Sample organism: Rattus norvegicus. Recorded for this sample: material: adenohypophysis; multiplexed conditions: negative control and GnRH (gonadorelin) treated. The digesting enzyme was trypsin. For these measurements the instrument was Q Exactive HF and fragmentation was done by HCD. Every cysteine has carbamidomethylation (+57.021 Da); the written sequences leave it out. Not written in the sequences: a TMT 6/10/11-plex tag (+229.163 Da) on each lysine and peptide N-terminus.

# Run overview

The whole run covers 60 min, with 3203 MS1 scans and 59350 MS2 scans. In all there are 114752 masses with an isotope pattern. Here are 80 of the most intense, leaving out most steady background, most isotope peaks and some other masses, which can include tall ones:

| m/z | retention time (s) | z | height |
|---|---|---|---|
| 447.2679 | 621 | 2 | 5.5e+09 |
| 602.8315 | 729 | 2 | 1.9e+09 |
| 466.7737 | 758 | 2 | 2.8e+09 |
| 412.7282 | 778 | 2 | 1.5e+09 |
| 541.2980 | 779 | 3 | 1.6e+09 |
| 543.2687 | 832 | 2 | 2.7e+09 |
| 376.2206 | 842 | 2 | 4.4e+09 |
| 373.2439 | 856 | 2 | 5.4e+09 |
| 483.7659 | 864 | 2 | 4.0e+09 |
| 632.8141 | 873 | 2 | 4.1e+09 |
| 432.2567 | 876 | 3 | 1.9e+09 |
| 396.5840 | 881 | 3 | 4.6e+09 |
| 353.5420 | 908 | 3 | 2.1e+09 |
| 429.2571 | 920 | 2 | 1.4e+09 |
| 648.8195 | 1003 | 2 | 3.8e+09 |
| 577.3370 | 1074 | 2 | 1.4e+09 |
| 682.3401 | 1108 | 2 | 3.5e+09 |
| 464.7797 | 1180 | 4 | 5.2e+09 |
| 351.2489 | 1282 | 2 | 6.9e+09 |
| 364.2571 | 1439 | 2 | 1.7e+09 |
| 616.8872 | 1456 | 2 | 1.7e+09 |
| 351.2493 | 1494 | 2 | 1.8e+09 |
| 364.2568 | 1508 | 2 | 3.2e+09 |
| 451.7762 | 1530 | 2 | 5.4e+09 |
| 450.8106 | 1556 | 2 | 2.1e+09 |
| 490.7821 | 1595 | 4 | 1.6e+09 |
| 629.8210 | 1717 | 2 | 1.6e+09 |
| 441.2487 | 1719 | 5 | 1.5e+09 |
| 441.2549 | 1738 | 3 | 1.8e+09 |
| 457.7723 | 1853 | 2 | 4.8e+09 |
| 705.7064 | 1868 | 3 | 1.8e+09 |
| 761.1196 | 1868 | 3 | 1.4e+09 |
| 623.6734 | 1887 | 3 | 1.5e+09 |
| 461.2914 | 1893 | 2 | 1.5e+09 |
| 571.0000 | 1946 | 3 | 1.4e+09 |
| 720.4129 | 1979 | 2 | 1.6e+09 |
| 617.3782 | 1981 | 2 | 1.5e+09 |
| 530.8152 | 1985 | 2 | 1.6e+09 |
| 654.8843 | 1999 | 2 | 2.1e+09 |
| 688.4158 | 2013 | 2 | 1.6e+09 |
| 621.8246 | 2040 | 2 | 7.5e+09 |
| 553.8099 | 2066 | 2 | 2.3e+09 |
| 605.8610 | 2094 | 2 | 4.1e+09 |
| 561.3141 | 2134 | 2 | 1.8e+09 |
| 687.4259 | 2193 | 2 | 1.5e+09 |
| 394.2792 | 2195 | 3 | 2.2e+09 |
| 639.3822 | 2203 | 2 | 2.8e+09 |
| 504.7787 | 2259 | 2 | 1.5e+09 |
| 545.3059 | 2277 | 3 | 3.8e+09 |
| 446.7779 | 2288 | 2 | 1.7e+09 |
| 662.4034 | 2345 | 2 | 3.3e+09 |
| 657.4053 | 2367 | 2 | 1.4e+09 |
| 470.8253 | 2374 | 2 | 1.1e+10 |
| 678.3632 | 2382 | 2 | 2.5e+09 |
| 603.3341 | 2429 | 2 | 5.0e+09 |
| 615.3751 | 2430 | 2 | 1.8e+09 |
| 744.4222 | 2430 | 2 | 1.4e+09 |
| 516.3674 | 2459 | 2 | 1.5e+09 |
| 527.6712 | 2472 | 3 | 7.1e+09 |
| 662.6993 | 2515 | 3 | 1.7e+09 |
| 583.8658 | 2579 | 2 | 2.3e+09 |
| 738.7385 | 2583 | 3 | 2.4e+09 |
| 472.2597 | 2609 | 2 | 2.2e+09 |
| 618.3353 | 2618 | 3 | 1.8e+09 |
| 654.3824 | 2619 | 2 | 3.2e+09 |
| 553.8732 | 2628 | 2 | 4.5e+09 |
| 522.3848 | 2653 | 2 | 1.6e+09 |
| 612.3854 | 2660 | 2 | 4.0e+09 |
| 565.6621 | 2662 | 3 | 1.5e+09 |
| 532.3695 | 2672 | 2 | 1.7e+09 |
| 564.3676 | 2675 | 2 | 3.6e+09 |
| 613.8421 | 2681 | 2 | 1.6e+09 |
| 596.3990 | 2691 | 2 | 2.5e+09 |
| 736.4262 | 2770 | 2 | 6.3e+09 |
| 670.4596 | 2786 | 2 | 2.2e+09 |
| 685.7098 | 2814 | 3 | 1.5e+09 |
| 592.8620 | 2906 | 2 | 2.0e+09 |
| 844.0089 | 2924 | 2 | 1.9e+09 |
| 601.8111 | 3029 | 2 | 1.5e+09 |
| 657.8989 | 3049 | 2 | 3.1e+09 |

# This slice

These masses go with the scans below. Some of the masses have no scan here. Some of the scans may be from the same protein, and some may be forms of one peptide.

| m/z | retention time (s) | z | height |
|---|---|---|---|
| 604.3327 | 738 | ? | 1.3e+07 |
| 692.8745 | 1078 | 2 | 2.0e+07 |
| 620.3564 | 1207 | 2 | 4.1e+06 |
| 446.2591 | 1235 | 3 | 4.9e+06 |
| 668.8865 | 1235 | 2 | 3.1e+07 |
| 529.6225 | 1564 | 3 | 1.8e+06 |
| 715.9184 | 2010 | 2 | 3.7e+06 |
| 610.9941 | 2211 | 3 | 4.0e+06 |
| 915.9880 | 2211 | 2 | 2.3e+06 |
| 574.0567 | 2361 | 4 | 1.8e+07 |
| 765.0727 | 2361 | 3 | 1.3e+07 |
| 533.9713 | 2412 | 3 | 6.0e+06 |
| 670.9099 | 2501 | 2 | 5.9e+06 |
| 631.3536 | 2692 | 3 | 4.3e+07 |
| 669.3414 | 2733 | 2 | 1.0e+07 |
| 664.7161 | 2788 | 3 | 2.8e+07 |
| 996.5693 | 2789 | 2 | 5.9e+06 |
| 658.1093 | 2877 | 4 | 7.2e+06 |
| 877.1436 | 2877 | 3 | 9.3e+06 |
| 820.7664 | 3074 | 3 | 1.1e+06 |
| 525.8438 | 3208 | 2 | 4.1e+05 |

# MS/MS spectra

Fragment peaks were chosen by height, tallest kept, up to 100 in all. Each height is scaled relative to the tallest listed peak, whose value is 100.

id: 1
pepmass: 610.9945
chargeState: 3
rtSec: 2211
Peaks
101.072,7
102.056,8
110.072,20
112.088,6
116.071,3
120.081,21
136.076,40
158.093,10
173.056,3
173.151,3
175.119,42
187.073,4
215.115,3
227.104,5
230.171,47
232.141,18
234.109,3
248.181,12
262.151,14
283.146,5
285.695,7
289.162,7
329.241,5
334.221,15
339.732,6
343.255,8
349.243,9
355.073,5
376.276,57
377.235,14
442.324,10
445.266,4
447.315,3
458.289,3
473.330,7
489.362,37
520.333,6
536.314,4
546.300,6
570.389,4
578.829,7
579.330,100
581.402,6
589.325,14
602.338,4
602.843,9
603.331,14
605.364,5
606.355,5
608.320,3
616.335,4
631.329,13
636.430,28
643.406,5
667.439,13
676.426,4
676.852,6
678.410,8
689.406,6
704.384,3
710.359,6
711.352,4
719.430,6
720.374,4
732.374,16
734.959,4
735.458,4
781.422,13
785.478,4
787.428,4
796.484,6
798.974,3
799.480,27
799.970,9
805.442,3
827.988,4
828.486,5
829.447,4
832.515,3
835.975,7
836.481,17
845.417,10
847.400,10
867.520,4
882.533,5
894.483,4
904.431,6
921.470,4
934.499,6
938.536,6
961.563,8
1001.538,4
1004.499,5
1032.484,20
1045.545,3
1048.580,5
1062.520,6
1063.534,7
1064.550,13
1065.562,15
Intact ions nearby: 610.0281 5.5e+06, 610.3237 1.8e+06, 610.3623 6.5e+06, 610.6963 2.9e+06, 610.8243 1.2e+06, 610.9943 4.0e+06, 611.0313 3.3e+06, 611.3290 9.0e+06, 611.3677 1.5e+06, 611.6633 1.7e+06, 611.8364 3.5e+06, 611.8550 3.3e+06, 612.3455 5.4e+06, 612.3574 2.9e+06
Suggested sequence: TNTGEDGQYFLK
Confidence: 0.99
Protein: Neuro-oncological ventral antigen 1, isoform CRA_b (Nova1, A6HBF6)
Peak assignments: 101.072 [imm(Q)], 102.056 [imm(E)], 120.081 [imm(F)], 136.076 [imm(Y)], 230.171 [whole tag], 376.276 [y1], 445.266 [b2], 489.362 [y2], 603.331 [b4], 636.430 [y3], 704.384 [a5], 732.374 [b5], 847.400 [b6], 904.431 [b7], 1032.484 [b8]

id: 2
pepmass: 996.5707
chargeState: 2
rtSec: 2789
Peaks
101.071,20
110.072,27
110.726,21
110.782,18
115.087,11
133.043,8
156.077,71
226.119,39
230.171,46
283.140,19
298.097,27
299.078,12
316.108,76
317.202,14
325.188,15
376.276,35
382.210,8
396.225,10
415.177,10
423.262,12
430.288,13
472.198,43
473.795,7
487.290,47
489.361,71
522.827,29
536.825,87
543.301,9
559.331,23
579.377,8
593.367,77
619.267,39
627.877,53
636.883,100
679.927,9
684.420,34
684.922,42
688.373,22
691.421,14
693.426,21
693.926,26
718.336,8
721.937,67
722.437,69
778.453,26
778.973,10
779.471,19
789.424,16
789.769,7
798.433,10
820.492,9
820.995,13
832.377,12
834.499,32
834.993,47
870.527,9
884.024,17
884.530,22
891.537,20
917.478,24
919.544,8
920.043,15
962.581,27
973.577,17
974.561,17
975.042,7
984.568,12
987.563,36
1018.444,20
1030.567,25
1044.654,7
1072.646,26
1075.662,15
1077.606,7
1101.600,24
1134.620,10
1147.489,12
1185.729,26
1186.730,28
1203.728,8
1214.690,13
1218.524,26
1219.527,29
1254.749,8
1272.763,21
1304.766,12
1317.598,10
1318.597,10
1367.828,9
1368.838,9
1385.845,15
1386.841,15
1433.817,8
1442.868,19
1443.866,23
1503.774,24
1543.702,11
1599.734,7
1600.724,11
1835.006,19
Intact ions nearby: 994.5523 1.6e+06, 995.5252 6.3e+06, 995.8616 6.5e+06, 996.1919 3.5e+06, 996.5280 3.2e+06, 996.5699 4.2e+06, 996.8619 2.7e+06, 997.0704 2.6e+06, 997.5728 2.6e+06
Suggested sequence: SLEETQLALSSDLK
Confidence: 0.99
Protein: Cytoskeleton-associated protein 4 (Ckap4, D3ZH41)
Peak assignments: 101.071 [imm(Q)], 230.171 [whole tag], 317.202 [b1], 376.276 [y1], 430.288 [b2], 489.361 [y2], 559.331 [b3], 688.373 [b4], 691.421 [y4], 778.453 [y5], 789.424 [b5], 891.537 [y6], 917.478 [b6], 962.581 [y7], 987.563 [precursor-H2O^2+], 1030.567 [b7], 1075.662 [y8], 1101.600 [b8], 1203.728 [y9], 1214.690 [b9], 1304.766 [y10], 1433.817 [y11], 1503.774 [b12]

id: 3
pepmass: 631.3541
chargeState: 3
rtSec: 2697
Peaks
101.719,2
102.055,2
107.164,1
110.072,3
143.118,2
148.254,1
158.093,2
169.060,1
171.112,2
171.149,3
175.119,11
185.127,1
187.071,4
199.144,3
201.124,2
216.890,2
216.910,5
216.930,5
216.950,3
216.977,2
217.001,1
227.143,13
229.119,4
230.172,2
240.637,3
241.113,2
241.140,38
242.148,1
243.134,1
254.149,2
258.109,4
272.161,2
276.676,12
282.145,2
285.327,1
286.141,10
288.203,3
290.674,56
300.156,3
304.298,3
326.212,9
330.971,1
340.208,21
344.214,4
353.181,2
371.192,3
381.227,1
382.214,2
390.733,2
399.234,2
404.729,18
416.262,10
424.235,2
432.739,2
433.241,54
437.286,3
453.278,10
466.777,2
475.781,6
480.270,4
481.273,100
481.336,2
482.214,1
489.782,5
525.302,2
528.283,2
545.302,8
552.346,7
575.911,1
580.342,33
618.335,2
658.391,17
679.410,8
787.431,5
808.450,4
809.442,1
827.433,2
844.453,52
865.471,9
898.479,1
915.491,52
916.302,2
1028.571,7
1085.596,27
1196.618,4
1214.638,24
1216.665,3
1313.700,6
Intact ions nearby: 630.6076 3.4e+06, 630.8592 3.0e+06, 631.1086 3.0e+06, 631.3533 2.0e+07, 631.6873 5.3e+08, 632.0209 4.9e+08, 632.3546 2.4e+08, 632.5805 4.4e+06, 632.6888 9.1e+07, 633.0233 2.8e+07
Suggested sequence: unknown

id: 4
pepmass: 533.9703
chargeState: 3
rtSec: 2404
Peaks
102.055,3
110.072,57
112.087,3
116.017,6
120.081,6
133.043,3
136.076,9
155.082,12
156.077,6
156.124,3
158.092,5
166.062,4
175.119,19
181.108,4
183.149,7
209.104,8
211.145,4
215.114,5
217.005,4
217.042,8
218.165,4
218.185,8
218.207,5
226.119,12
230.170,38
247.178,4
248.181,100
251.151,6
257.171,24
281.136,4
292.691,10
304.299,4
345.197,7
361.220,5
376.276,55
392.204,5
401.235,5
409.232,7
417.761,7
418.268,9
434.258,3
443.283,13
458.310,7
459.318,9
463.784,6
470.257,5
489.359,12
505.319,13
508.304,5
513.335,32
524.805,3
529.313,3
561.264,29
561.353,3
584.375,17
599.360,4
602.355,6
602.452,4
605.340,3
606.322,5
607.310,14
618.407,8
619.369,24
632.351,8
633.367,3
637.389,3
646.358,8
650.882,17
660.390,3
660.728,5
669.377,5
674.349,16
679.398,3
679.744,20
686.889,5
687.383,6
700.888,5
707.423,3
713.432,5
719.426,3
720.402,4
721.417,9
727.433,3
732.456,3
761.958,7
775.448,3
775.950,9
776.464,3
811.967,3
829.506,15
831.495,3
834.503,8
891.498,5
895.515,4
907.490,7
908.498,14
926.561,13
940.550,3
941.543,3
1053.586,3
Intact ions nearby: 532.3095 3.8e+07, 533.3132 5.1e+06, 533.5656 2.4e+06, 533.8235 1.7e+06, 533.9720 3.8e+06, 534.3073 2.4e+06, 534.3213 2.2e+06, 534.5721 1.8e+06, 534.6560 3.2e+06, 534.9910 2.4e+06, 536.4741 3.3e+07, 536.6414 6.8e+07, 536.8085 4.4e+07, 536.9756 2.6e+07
Suggested sequence: GNCLPPLPLPHR
Confidence: 0.99
Protein: Large ribosomal subunit protein bL17m (Mrpl17, Q6PDW6)
Peak assignments: 110.072 [imm(H)], 112.087 [imm(R-NH3)], 133.043 [imm(C(cam))], 158.092 [y1-NH3], 175.119 [y1], 230.170 [whole tag], 392.204 [y3-NH3], 401.235 [b2], 409.232 [y3], 463.784 [y8^2+], 561.264 [b3], 619.369 [y5], 646.358 [a4], 674.349 [b4], 732.456 [y6], 829.506 [y7], 926.561 [y8]

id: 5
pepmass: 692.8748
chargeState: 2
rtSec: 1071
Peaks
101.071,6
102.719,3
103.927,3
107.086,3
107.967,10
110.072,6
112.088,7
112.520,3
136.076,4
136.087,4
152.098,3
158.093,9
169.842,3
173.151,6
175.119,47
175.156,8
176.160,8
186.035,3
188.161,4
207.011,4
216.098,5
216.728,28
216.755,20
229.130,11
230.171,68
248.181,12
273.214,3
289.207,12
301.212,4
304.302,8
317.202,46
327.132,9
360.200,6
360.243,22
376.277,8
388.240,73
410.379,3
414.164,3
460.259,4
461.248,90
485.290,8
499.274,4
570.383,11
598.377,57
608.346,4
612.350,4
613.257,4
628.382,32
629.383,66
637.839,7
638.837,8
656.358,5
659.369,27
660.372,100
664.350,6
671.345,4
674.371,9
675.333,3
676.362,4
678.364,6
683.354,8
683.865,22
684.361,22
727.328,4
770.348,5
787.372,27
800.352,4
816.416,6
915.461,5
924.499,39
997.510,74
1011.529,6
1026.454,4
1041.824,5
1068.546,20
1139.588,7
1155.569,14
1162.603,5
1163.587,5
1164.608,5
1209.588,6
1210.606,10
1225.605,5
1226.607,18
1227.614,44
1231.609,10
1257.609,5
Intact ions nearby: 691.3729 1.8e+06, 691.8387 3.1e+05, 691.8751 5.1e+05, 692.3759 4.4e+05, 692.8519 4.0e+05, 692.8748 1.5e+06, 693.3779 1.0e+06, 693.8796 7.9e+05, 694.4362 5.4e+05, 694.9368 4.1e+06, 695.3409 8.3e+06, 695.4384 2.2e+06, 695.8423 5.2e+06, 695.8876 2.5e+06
Suggested sequence: SAPLPNDSQAR
Confidence: 0.99
Protein: Phosphatidylinositol 5-phosphate 4-kinase type-2 alpha (Pip4k2a, Q9R0I8)
Peak assignments: 101.071 [imm(Q)], 112.088 [imm(R-NH3)], 158.093 [y1-NH3], 175.119 [y1], 216.098 [internal SQ], 229.130 [y2-NH3], 230.171 [whole tag], 289.207 [a1], 317.202 [b1], 327.132 [internal PND], 360.243 [a2], 388.240 [b2], 414.164 [internal PNDS], 461.248 [y4], 485.290 [b3], 570.383 [a4], 598.377 [b4], 613.257 [internal PNDSQA], 683.865 [precursor-H2O^2+], 684.361 [precursor-NH3^2+], 770.348 [y7-NH3], 787.372 [y7], 924.499 [b7], 997.510 [y9], 1011.529 [b8], 1068.546 [y10], 1139.588 [b9]

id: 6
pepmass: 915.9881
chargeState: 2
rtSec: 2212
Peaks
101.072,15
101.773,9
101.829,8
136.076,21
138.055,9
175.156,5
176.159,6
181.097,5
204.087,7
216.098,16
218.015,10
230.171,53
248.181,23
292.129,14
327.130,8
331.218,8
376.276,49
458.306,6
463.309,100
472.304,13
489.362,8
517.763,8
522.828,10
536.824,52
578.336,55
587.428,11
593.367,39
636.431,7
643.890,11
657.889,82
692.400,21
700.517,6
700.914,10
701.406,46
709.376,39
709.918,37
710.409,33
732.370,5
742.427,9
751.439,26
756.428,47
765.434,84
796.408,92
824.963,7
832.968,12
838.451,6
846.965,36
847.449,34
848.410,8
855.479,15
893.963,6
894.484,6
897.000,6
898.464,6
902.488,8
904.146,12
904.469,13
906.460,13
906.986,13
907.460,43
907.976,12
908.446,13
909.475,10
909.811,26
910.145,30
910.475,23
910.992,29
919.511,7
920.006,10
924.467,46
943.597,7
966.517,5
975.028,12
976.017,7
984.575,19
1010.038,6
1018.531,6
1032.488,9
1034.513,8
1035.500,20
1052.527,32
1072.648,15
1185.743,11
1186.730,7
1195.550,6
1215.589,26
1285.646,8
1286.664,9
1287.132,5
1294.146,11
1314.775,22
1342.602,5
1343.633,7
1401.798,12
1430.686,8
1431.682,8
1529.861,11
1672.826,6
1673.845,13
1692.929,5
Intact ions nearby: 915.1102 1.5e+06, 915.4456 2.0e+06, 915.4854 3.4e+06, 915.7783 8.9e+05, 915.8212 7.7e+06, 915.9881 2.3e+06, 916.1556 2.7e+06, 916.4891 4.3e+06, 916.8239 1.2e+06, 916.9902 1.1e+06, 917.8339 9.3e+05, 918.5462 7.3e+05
Same neutral mass as scan 1, at another charge and at about the same time. Shared peaks include scan 1's b5, b8, y1, y2 and y3.
Suggested sequence: TNTGEDGQYFLK
Confidence: 0.90
Protein: Neuro-oncological ventral antigen 1, isoform CRA_b (Nova1, A6HBF6)
Peak assignments: 101.072 [imm(Q)], 136.076 [imm(Y)], 230.171 [whole tag], 331.218 [b1], 376.276 [y1], 489.362 [y2], 636.431 [y3], 732.370 [b5], 906.986 [precursor-H2O^2+], 907.460 [precursor-NH3^2+], 984.575 [y6], 1032.488 [b8], 1195.550 [b9], 1285.646 [y9], 1342.602 [b10]
Likely co-fragmented peptide: KINEELESQYQQSMDSK [z=3] - 463.309 [y2], 578.336 [y3], 700.517 [b2], 709.376 [y4], 796.408 [y5], 924.467 [y6], 943.597 [b4], 1052.527 [y7], 1072.648 [b5], 1215.589 [y8], 1314.775 [b7], 1401.798 [b8], 1430.686 [y10], 1529.861 [b9], 1692.929 [b10]

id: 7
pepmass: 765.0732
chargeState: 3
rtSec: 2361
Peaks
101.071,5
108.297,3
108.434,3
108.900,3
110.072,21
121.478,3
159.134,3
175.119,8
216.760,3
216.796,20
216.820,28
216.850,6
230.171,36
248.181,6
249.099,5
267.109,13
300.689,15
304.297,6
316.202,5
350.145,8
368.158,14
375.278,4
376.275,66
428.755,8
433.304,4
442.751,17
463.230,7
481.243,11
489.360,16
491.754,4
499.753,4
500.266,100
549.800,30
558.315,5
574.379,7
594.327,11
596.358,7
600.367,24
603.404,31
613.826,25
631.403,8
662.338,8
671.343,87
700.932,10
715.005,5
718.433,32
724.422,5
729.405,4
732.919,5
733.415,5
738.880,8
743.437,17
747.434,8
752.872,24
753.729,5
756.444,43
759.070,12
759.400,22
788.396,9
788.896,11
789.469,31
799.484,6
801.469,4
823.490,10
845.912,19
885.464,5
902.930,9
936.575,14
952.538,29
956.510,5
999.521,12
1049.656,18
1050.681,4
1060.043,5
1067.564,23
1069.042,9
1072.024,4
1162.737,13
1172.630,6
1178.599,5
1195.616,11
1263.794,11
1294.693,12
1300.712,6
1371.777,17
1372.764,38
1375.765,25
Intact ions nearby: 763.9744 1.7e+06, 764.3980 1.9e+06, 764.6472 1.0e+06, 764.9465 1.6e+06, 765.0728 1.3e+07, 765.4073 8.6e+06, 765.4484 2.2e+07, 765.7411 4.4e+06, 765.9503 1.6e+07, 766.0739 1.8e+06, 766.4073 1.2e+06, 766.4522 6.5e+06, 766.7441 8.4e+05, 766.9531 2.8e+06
Suggested sequence: RVDFHDVQDYADNIK
Confidence: 0.99
Protein: Ras-related protein Rab-24 (Rab24, A6KAU5)
Peak assignments: 101.071 [imm(Q)], 110.072 [imm(H)], 230.171 [whole tag], 300.689 [b3^2+], 376.275 [y1], 442.751 [b5^2+], 489.360 [y2], 491.754 [b6-NH3^2+], 500.266 [b6^2+], 549.800 [b7^2+], 600.367 [b3], 603.404 [y3], 613.826 [b8^2+], 662.338 [b9-H2O^2+], 671.343 [b9^2+], 718.433 [y4], 747.434 [b4], 752.872 [b10^2+], 759.070 [precursor-H2O^3+], 759.400 [precursor-NH3^3+], 788.396 [b11^2+], 788.896 [b11^2+ 13C], 789.469 [y5], 845.912 [b12^2+], 902.930 [b13^2+], 952.538 [y6], 999.521 [b6], 1067.564 [y7], 1178.599 [y8-NH3], 1195.616 [y8], 1294.693 [y9]

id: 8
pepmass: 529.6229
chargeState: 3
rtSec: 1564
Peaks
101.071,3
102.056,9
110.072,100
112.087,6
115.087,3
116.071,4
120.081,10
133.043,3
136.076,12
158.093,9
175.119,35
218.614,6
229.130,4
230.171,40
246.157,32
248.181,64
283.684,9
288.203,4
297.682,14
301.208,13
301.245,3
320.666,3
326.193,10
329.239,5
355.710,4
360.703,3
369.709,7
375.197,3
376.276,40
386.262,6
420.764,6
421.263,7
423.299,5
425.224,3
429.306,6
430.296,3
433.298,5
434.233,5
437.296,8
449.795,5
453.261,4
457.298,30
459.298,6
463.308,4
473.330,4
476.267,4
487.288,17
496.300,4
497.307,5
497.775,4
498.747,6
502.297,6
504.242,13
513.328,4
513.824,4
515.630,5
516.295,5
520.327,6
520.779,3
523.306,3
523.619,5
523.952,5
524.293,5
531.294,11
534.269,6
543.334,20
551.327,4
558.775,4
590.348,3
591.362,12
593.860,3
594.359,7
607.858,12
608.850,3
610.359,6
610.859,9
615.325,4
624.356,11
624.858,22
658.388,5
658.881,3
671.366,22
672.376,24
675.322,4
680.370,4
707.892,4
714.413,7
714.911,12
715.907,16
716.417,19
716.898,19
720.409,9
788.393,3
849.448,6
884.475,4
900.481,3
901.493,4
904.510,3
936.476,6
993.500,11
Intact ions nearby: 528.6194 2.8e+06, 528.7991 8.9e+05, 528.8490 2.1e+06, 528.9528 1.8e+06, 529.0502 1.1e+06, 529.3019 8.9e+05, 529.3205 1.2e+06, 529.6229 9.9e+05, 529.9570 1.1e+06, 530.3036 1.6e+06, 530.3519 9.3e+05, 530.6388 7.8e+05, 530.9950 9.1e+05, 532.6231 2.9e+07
Suggested sequence: VGAHGSEEAVVFR
Confidence: 0.99
Protein: Cytoskeleton-associated protein 4 (Ckap4, D3ZH41)
Peak assignments: 102.056 [imm(E)], 110.072 [imm(H)], 112.087 [imm(R-NH3)], 120.081 [imm(F)], 158.093 [y1-NH3], 175.119 [y1], 230.171 [whole tag], 297.682 [b4^2+], 301.245 [a1], 326.193 [b5^2+], 329.239 [b1], 360.703 [y6^2+], 369.709 [b6^2+], 386.262 [b2], 421.263 [y3], 425.224 [y7^2+], 429.306 [a3], 434.233 [b7^2+], 457.298 [b3], 498.747 [b8^2+], 520.327 [y4], 523.619 [precursor-H2O^3+], 523.952 [precursor-NH3^3+], 534.269 [b9^2+], 591.362 [y5], 594.359 [b4], 720.409 [y6], 849.448 [y7], 936.476 [y8], 993.500 [y9]

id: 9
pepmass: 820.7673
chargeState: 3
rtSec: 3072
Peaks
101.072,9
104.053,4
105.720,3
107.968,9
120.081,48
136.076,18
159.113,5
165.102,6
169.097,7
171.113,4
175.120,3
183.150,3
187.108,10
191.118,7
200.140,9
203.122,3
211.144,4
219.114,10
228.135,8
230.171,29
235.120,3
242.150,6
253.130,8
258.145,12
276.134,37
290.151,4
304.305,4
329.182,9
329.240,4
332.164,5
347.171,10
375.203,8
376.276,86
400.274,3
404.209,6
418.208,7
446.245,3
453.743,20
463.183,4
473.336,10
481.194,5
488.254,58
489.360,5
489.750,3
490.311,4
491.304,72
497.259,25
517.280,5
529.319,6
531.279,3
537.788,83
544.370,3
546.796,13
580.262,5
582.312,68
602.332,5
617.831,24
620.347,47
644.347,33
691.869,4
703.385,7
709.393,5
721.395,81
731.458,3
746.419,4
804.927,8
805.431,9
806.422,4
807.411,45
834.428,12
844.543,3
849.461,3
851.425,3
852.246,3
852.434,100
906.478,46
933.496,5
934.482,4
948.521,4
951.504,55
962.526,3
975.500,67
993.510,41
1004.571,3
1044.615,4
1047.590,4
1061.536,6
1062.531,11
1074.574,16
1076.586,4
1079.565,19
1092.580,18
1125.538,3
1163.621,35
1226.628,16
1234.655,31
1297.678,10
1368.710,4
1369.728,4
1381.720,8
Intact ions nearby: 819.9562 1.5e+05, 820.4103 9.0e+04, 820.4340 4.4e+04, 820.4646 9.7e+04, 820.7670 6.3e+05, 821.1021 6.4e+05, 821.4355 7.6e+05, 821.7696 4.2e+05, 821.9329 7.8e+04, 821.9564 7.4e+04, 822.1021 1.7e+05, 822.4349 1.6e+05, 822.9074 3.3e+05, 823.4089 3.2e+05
Suggested sequence: VAEDYVSVAAFQVMTEDK
Confidence: 0.99
Protein: Ras-related protein Rab-24 (Rab24, A6KAU5)
Peak assignments: 101.072 [imm(Q)], 104.053 [imm(M)], 120.081 [imm(F)], 136.076 [imm(Y)], 159.113 [internal VS-CO], 169.097 [internal VS-H2O], 171.113 [internal VA], 187.108 [internal VS], 191.118 [internal AF-CO], 200.140 [internal QV-CO], 219.114 [internal AF], 228.135 [internal QV], 230.171 [whole tag], 242.150 [internal VAA], 258.145 [internal SVA], 276.134 [internal FQ], 290.151 [internal AAF], 329.182 [internal SVAA], 329.240 [b1], 332.164 [internal VMT], 347.171 [internal AFQ], 375.203 [internal FQV], 376.276 [y1], 400.274 [b2], 418.208 [y5-NH3^2+], 491.304 [y2], 529.319 [b3], 531.279 [y7-H2O^2+], 602.332 [y3-H2O], 620.347 [y3], 644.347 [b4], 703.385 [y4-H2O], 721.395 [y4], 807.411 [b5], 834.428 [y5-H2O], 852.434 [y5], 906.478 [b6], 933.496 [y6-H2O], 934.482 [y6-NH3], 951.504 [y6], 975.500 [b7-H2O], 993.510 [b7], 1062.531 [y7-NH3], 1074.574 [b8-H2O], 1079.565 [y7], 1092.580 [b8], 1163.621 [b9], 1226.628 [y8], 1234.655 [b10], 1297.678 [y9], 1368.710 [y10], 1381.720 [b11]

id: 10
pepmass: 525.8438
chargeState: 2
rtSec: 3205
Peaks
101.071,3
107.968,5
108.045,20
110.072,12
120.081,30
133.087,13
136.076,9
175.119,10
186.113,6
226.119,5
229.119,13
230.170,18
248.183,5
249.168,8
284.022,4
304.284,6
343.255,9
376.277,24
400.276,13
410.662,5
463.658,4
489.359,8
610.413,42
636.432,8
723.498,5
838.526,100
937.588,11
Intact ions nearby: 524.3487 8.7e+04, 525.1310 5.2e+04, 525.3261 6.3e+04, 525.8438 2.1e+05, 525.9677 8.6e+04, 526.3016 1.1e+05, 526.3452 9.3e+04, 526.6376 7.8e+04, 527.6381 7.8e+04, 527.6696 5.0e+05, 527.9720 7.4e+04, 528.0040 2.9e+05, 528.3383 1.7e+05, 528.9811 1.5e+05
Suggested sequence: not identified

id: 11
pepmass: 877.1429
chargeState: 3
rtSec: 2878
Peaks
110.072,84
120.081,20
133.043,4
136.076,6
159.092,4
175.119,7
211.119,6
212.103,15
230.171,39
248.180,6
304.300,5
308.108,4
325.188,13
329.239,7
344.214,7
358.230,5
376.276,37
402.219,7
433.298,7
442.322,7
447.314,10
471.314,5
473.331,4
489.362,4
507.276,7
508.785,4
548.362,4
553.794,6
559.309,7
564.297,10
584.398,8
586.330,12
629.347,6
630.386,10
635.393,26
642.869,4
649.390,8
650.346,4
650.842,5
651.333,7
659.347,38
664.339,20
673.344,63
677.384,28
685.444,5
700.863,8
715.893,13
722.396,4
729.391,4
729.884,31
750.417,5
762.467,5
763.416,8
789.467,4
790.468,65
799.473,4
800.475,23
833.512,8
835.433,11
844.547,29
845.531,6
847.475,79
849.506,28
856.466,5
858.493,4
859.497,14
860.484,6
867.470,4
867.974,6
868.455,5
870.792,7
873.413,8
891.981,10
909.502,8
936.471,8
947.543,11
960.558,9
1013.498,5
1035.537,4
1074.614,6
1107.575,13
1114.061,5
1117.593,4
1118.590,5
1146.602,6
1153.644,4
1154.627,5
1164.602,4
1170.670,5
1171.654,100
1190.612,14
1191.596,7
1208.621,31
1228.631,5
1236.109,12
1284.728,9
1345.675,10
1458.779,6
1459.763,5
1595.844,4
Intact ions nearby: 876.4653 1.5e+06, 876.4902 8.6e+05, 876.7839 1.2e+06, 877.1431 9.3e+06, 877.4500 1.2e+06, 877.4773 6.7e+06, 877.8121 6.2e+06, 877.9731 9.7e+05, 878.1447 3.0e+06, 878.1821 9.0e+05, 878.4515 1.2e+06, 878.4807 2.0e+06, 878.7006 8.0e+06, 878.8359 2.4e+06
Suggested sequence: QLLTDFCTHLPNLPDSTAK
Confidence: 0.99
Protein: COP9 signalosome complex subunit 4 (Cops4, Q68FS2)
Peak assignments: 110.072 [imm(H)], 120.081 [imm(F)], 133.043 [imm(C(cam))], 212.103 [internal PN], 230.171 [whole tag], 308.108 [internal FC], 325.188 [internal LPN], 358.230 [b1], 376.276 [y1], 447.314 [y2], 471.314 [b2], 548.362 [y3], 584.398 [b3], 586.330 [y9^2+], 635.393 [y4], 642.869 [y10^2+], 664.339 [b9-H2O^2+], 673.344 [b9^2+], 685.444 [b4], 729.884 [b10^2+], 750.417 [y5], 800.475 [b5], 835.433 [b12^2+], 847.475 [y6], 891.981 [b13^2+], 947.543 [b6], 960.558 [y7], 1107.575 [b7], 1153.644 [y9-H2O], 1154.627 [y9-NH3], 1171.654 [y9], 1190.612 [b8-H2O], 1191.596 [b8-NH3], 1208.621 [b8], 1284.728 [y10], 1345.675 [b9], 1458.779 [b10]

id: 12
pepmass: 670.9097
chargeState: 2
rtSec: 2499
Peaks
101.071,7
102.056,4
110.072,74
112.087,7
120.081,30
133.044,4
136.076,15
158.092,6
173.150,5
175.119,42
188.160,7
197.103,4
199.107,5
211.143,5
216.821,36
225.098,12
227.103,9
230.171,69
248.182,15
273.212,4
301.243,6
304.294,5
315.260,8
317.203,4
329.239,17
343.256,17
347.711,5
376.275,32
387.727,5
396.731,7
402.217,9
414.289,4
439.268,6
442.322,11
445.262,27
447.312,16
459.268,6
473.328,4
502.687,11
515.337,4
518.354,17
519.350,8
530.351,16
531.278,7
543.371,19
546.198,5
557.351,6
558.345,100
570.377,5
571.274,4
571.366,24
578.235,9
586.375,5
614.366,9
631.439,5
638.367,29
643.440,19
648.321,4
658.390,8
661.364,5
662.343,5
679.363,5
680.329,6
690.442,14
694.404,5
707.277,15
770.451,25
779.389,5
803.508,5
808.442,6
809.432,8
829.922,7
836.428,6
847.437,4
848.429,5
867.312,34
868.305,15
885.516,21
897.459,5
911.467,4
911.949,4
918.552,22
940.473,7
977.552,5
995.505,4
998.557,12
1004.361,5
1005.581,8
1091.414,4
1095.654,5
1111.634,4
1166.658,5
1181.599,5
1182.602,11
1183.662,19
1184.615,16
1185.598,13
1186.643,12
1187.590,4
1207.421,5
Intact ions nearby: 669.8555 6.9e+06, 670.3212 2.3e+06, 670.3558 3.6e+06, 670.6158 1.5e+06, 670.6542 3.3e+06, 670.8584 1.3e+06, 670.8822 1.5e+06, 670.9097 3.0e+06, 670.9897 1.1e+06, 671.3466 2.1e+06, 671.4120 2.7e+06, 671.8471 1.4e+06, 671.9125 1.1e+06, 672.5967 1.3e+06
Suggested sequence: LLDSVQPIAR
Confidence: 0.98
Protein: Androgen receptor (Ar, P15207)
Peak assignments: 101.071 [imm(Q)], 112.087 [imm(R-NH3)], 158.092 [y1-NH3], 175.119 [y1], 230.171 [whole tag], 315.260 [a1], 343.256 [b1], 439.268 [y4-NH3], 543.371 [a3], 571.366 [b3], 658.390 [b4], 770.451 [y7], 885.516 [b6], 998.557 [y9], 1095.654 [b8]

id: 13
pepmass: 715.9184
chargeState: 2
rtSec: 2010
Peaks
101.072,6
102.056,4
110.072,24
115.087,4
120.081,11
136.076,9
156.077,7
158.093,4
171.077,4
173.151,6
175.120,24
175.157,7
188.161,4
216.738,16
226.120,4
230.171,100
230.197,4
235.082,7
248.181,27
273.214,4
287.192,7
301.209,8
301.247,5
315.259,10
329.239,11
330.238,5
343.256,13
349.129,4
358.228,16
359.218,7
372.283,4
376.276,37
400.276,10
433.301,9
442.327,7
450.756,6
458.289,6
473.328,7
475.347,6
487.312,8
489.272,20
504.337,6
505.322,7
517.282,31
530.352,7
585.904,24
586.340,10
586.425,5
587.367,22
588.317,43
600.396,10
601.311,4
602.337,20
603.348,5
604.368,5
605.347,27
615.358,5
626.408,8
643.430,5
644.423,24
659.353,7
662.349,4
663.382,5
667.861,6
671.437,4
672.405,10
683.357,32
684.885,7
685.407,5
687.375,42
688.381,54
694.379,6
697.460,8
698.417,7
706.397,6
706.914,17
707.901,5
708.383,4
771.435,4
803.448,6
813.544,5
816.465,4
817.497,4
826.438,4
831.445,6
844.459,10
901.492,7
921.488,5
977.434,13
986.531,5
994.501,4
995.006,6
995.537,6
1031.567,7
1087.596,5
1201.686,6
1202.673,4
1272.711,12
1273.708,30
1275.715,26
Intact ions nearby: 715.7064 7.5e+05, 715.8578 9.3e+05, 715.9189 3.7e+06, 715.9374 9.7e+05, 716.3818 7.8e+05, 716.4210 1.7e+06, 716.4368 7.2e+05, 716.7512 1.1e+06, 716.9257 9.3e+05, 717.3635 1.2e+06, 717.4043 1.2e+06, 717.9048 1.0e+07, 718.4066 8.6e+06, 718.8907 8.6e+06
Suggested sequence: GLSLDEGPGK
Confidence: 0.90
Protein: Androgen receptor (Ar, P15207)
Peak assignments: 102.056 [imm(E)], 230.171 [whole tag], 287.192 [b1], 372.283 [a2], 376.276 [y1], 400.276 [b2], 433.301 [y2], 487.312 [b3], 530.352 [y3], 587.367 [y4], 600.396 [b4], 706.914 [precursor-H2O^2+], 816.465 [a6], 826.438 [b6-H2O], 831.445 [y6], 844.459 [b6], 901.492 [b7], 1031.567 [y8]

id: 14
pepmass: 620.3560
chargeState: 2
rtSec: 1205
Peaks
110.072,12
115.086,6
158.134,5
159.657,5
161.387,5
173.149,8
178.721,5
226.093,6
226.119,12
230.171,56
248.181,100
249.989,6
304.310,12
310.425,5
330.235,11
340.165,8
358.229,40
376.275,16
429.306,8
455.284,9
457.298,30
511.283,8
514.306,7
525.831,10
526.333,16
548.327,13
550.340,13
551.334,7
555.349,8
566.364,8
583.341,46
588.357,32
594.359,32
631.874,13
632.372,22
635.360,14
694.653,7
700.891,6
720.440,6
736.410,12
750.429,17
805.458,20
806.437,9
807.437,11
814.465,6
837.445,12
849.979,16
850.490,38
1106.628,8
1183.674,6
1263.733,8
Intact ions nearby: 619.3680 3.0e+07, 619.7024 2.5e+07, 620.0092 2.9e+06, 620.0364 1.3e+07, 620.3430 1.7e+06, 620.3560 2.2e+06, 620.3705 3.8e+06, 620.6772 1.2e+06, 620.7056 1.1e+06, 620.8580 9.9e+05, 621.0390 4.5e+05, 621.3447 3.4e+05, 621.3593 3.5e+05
Suggested sequence: no peptide assigned

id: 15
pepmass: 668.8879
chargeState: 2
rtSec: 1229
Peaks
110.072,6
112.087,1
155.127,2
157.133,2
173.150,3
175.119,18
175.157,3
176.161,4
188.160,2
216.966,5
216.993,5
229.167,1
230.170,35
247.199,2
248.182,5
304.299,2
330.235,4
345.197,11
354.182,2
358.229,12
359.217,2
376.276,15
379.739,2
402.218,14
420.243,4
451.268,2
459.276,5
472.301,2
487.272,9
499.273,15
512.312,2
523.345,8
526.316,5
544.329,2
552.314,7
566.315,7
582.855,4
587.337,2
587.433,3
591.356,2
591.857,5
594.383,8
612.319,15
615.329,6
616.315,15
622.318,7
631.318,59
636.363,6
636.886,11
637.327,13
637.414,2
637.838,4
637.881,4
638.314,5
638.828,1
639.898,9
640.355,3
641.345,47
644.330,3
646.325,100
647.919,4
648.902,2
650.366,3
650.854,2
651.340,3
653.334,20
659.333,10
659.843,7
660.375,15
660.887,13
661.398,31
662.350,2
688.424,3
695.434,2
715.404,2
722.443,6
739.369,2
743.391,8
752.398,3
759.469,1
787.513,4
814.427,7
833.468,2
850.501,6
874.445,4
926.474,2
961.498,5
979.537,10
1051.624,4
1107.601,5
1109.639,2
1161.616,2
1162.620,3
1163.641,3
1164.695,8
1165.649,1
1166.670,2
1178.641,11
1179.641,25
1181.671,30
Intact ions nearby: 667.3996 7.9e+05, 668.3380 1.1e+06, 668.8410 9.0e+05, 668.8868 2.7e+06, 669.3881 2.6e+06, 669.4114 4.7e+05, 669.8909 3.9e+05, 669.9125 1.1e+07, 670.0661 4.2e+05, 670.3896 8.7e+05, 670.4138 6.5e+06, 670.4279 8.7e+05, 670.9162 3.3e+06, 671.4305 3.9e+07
Suggested sequence: QEQQAFK
Confidence: 0.99
Protein: Cytoskeleton-associated protein 4 (Ckap4, D3ZH41)
Peak assignments: 230.170 [whole tag], 330.235 [a1], 358.229 [b1], 376.276 [y1], 459.276 [a2], 487.272 [b2], 523.345 [y2], 587.337 [a3], 594.383 [y3], 615.329 [b3], 660.375 [precursor-NH3^2+], 722.443 [y4], 743.391 [b4], 814.427 [b5], 833.468 [y5-NH3], 850.501 [y5], 961.498 [b6], 979.537 [y6]

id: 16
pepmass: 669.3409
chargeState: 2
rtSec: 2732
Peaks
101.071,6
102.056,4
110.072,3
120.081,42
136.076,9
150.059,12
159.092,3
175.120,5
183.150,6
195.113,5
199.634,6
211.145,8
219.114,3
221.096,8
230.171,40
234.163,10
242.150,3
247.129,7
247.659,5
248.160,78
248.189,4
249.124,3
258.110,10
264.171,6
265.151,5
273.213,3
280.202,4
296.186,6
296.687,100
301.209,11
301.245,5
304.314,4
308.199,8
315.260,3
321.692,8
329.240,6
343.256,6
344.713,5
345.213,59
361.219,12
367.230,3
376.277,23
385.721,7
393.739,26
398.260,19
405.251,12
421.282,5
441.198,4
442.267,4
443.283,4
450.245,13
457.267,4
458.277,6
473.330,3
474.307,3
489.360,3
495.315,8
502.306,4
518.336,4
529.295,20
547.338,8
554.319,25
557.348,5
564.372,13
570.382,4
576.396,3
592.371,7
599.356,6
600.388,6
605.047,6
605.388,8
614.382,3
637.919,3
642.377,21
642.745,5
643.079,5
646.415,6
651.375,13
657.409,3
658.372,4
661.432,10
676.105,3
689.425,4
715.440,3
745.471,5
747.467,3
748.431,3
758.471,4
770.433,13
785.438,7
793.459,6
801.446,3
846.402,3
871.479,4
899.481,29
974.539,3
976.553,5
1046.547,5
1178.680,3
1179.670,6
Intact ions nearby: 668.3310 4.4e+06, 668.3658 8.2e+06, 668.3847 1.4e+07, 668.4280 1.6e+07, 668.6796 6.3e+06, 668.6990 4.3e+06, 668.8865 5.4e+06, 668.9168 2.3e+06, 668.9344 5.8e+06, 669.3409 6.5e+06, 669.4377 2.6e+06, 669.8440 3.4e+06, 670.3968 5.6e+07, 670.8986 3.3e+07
Suggested sequence: GNQLQEFAAM
Confidence: 0.90
Protein: COP9 signalosome complex subunit 4 (Cops4, Q68FS2)
Peak assignments: 101.071 [imm(Q)], 102.056 [imm(E)], 120.081 [imm(F)], 150.059 [y1], 221.096 [y2], 230.171 [whole tag], 529.295 [b3], 614.382 [a4], 642.377 [b4], 770.433 [b5], 871.479 [a6], 899.481 [b6], 1046.547 [b7]

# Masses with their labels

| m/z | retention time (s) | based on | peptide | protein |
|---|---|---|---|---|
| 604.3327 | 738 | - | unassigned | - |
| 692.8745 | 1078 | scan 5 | SAPLPNDSQAR | Pip4k2a |
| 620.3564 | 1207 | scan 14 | unassigned | - |
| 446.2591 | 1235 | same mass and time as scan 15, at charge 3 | QEQQAFK | Ckap4 |
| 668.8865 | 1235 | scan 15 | QEQQAFK | Ckap4 |
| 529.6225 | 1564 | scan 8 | VGAHGSEEAVVFR | Ckap4 |
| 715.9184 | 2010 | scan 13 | GLSLDEGPGK | Ar |
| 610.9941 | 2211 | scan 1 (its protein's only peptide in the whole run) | TNTGEDGQYFLK | Nova1 (rests on one peptide) |
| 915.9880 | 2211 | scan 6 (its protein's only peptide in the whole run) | TNTGEDGQYFLK | Nova1 (rests on one peptide) |
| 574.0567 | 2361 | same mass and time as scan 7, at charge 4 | RVDFHDVQDYADNIK | Rab24 |
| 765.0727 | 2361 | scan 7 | RVDFHDVQDYADNIK | Rab24 |
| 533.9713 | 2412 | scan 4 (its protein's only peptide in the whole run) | GNCLPPLPLPHR | Mrpl17 (rests on one peptide) |
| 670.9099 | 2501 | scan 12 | LLDSVQPIAR | Ar |
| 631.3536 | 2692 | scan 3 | unassigned | - |
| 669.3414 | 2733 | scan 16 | GNQLQEFAAM | Cops4 |
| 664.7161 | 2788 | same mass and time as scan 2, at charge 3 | SLEETQLALSSDLK | Ckap4 |
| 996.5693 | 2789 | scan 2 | SLEETQLALSSDLK | Ckap4 |
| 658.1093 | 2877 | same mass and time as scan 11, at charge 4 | QLLTDFCTHLPNLPDSTAK | Cops4 |
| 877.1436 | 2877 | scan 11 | QLLTDFCTHLPNLPDSTAK | Cops4 |
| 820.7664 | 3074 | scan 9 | VAEDYVSVAAFQVMTEDK | Rab24 |
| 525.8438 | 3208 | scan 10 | unassigned | - |

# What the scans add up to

- Scans 2, 8 and 15: 3 peptides of Cytoskeleton-associated protein 4 (Ckap4, D3ZH41). These scans cover residues 313-319, 362-374 and 450-463 of its 575 residues.
- Scans 7 and 9: 2 peptides of Ras-related protein Rab-24 (Rab24, A6KAU5). These scans cover residues 133-147 and 168-185 of its 203 residues.
- Scans 11 and 16: 2 peptides of COP9 signalosome complex subunit 4 (Cops4, Q68FS2). These scans cover residues 64-82 and 275-284 of its 406 residues.
- Scans 12 and 13: 2 peptides of Androgen receptor (Ar, P15207). These scans cover residues 288-297 and 845-854 of its 902 residues.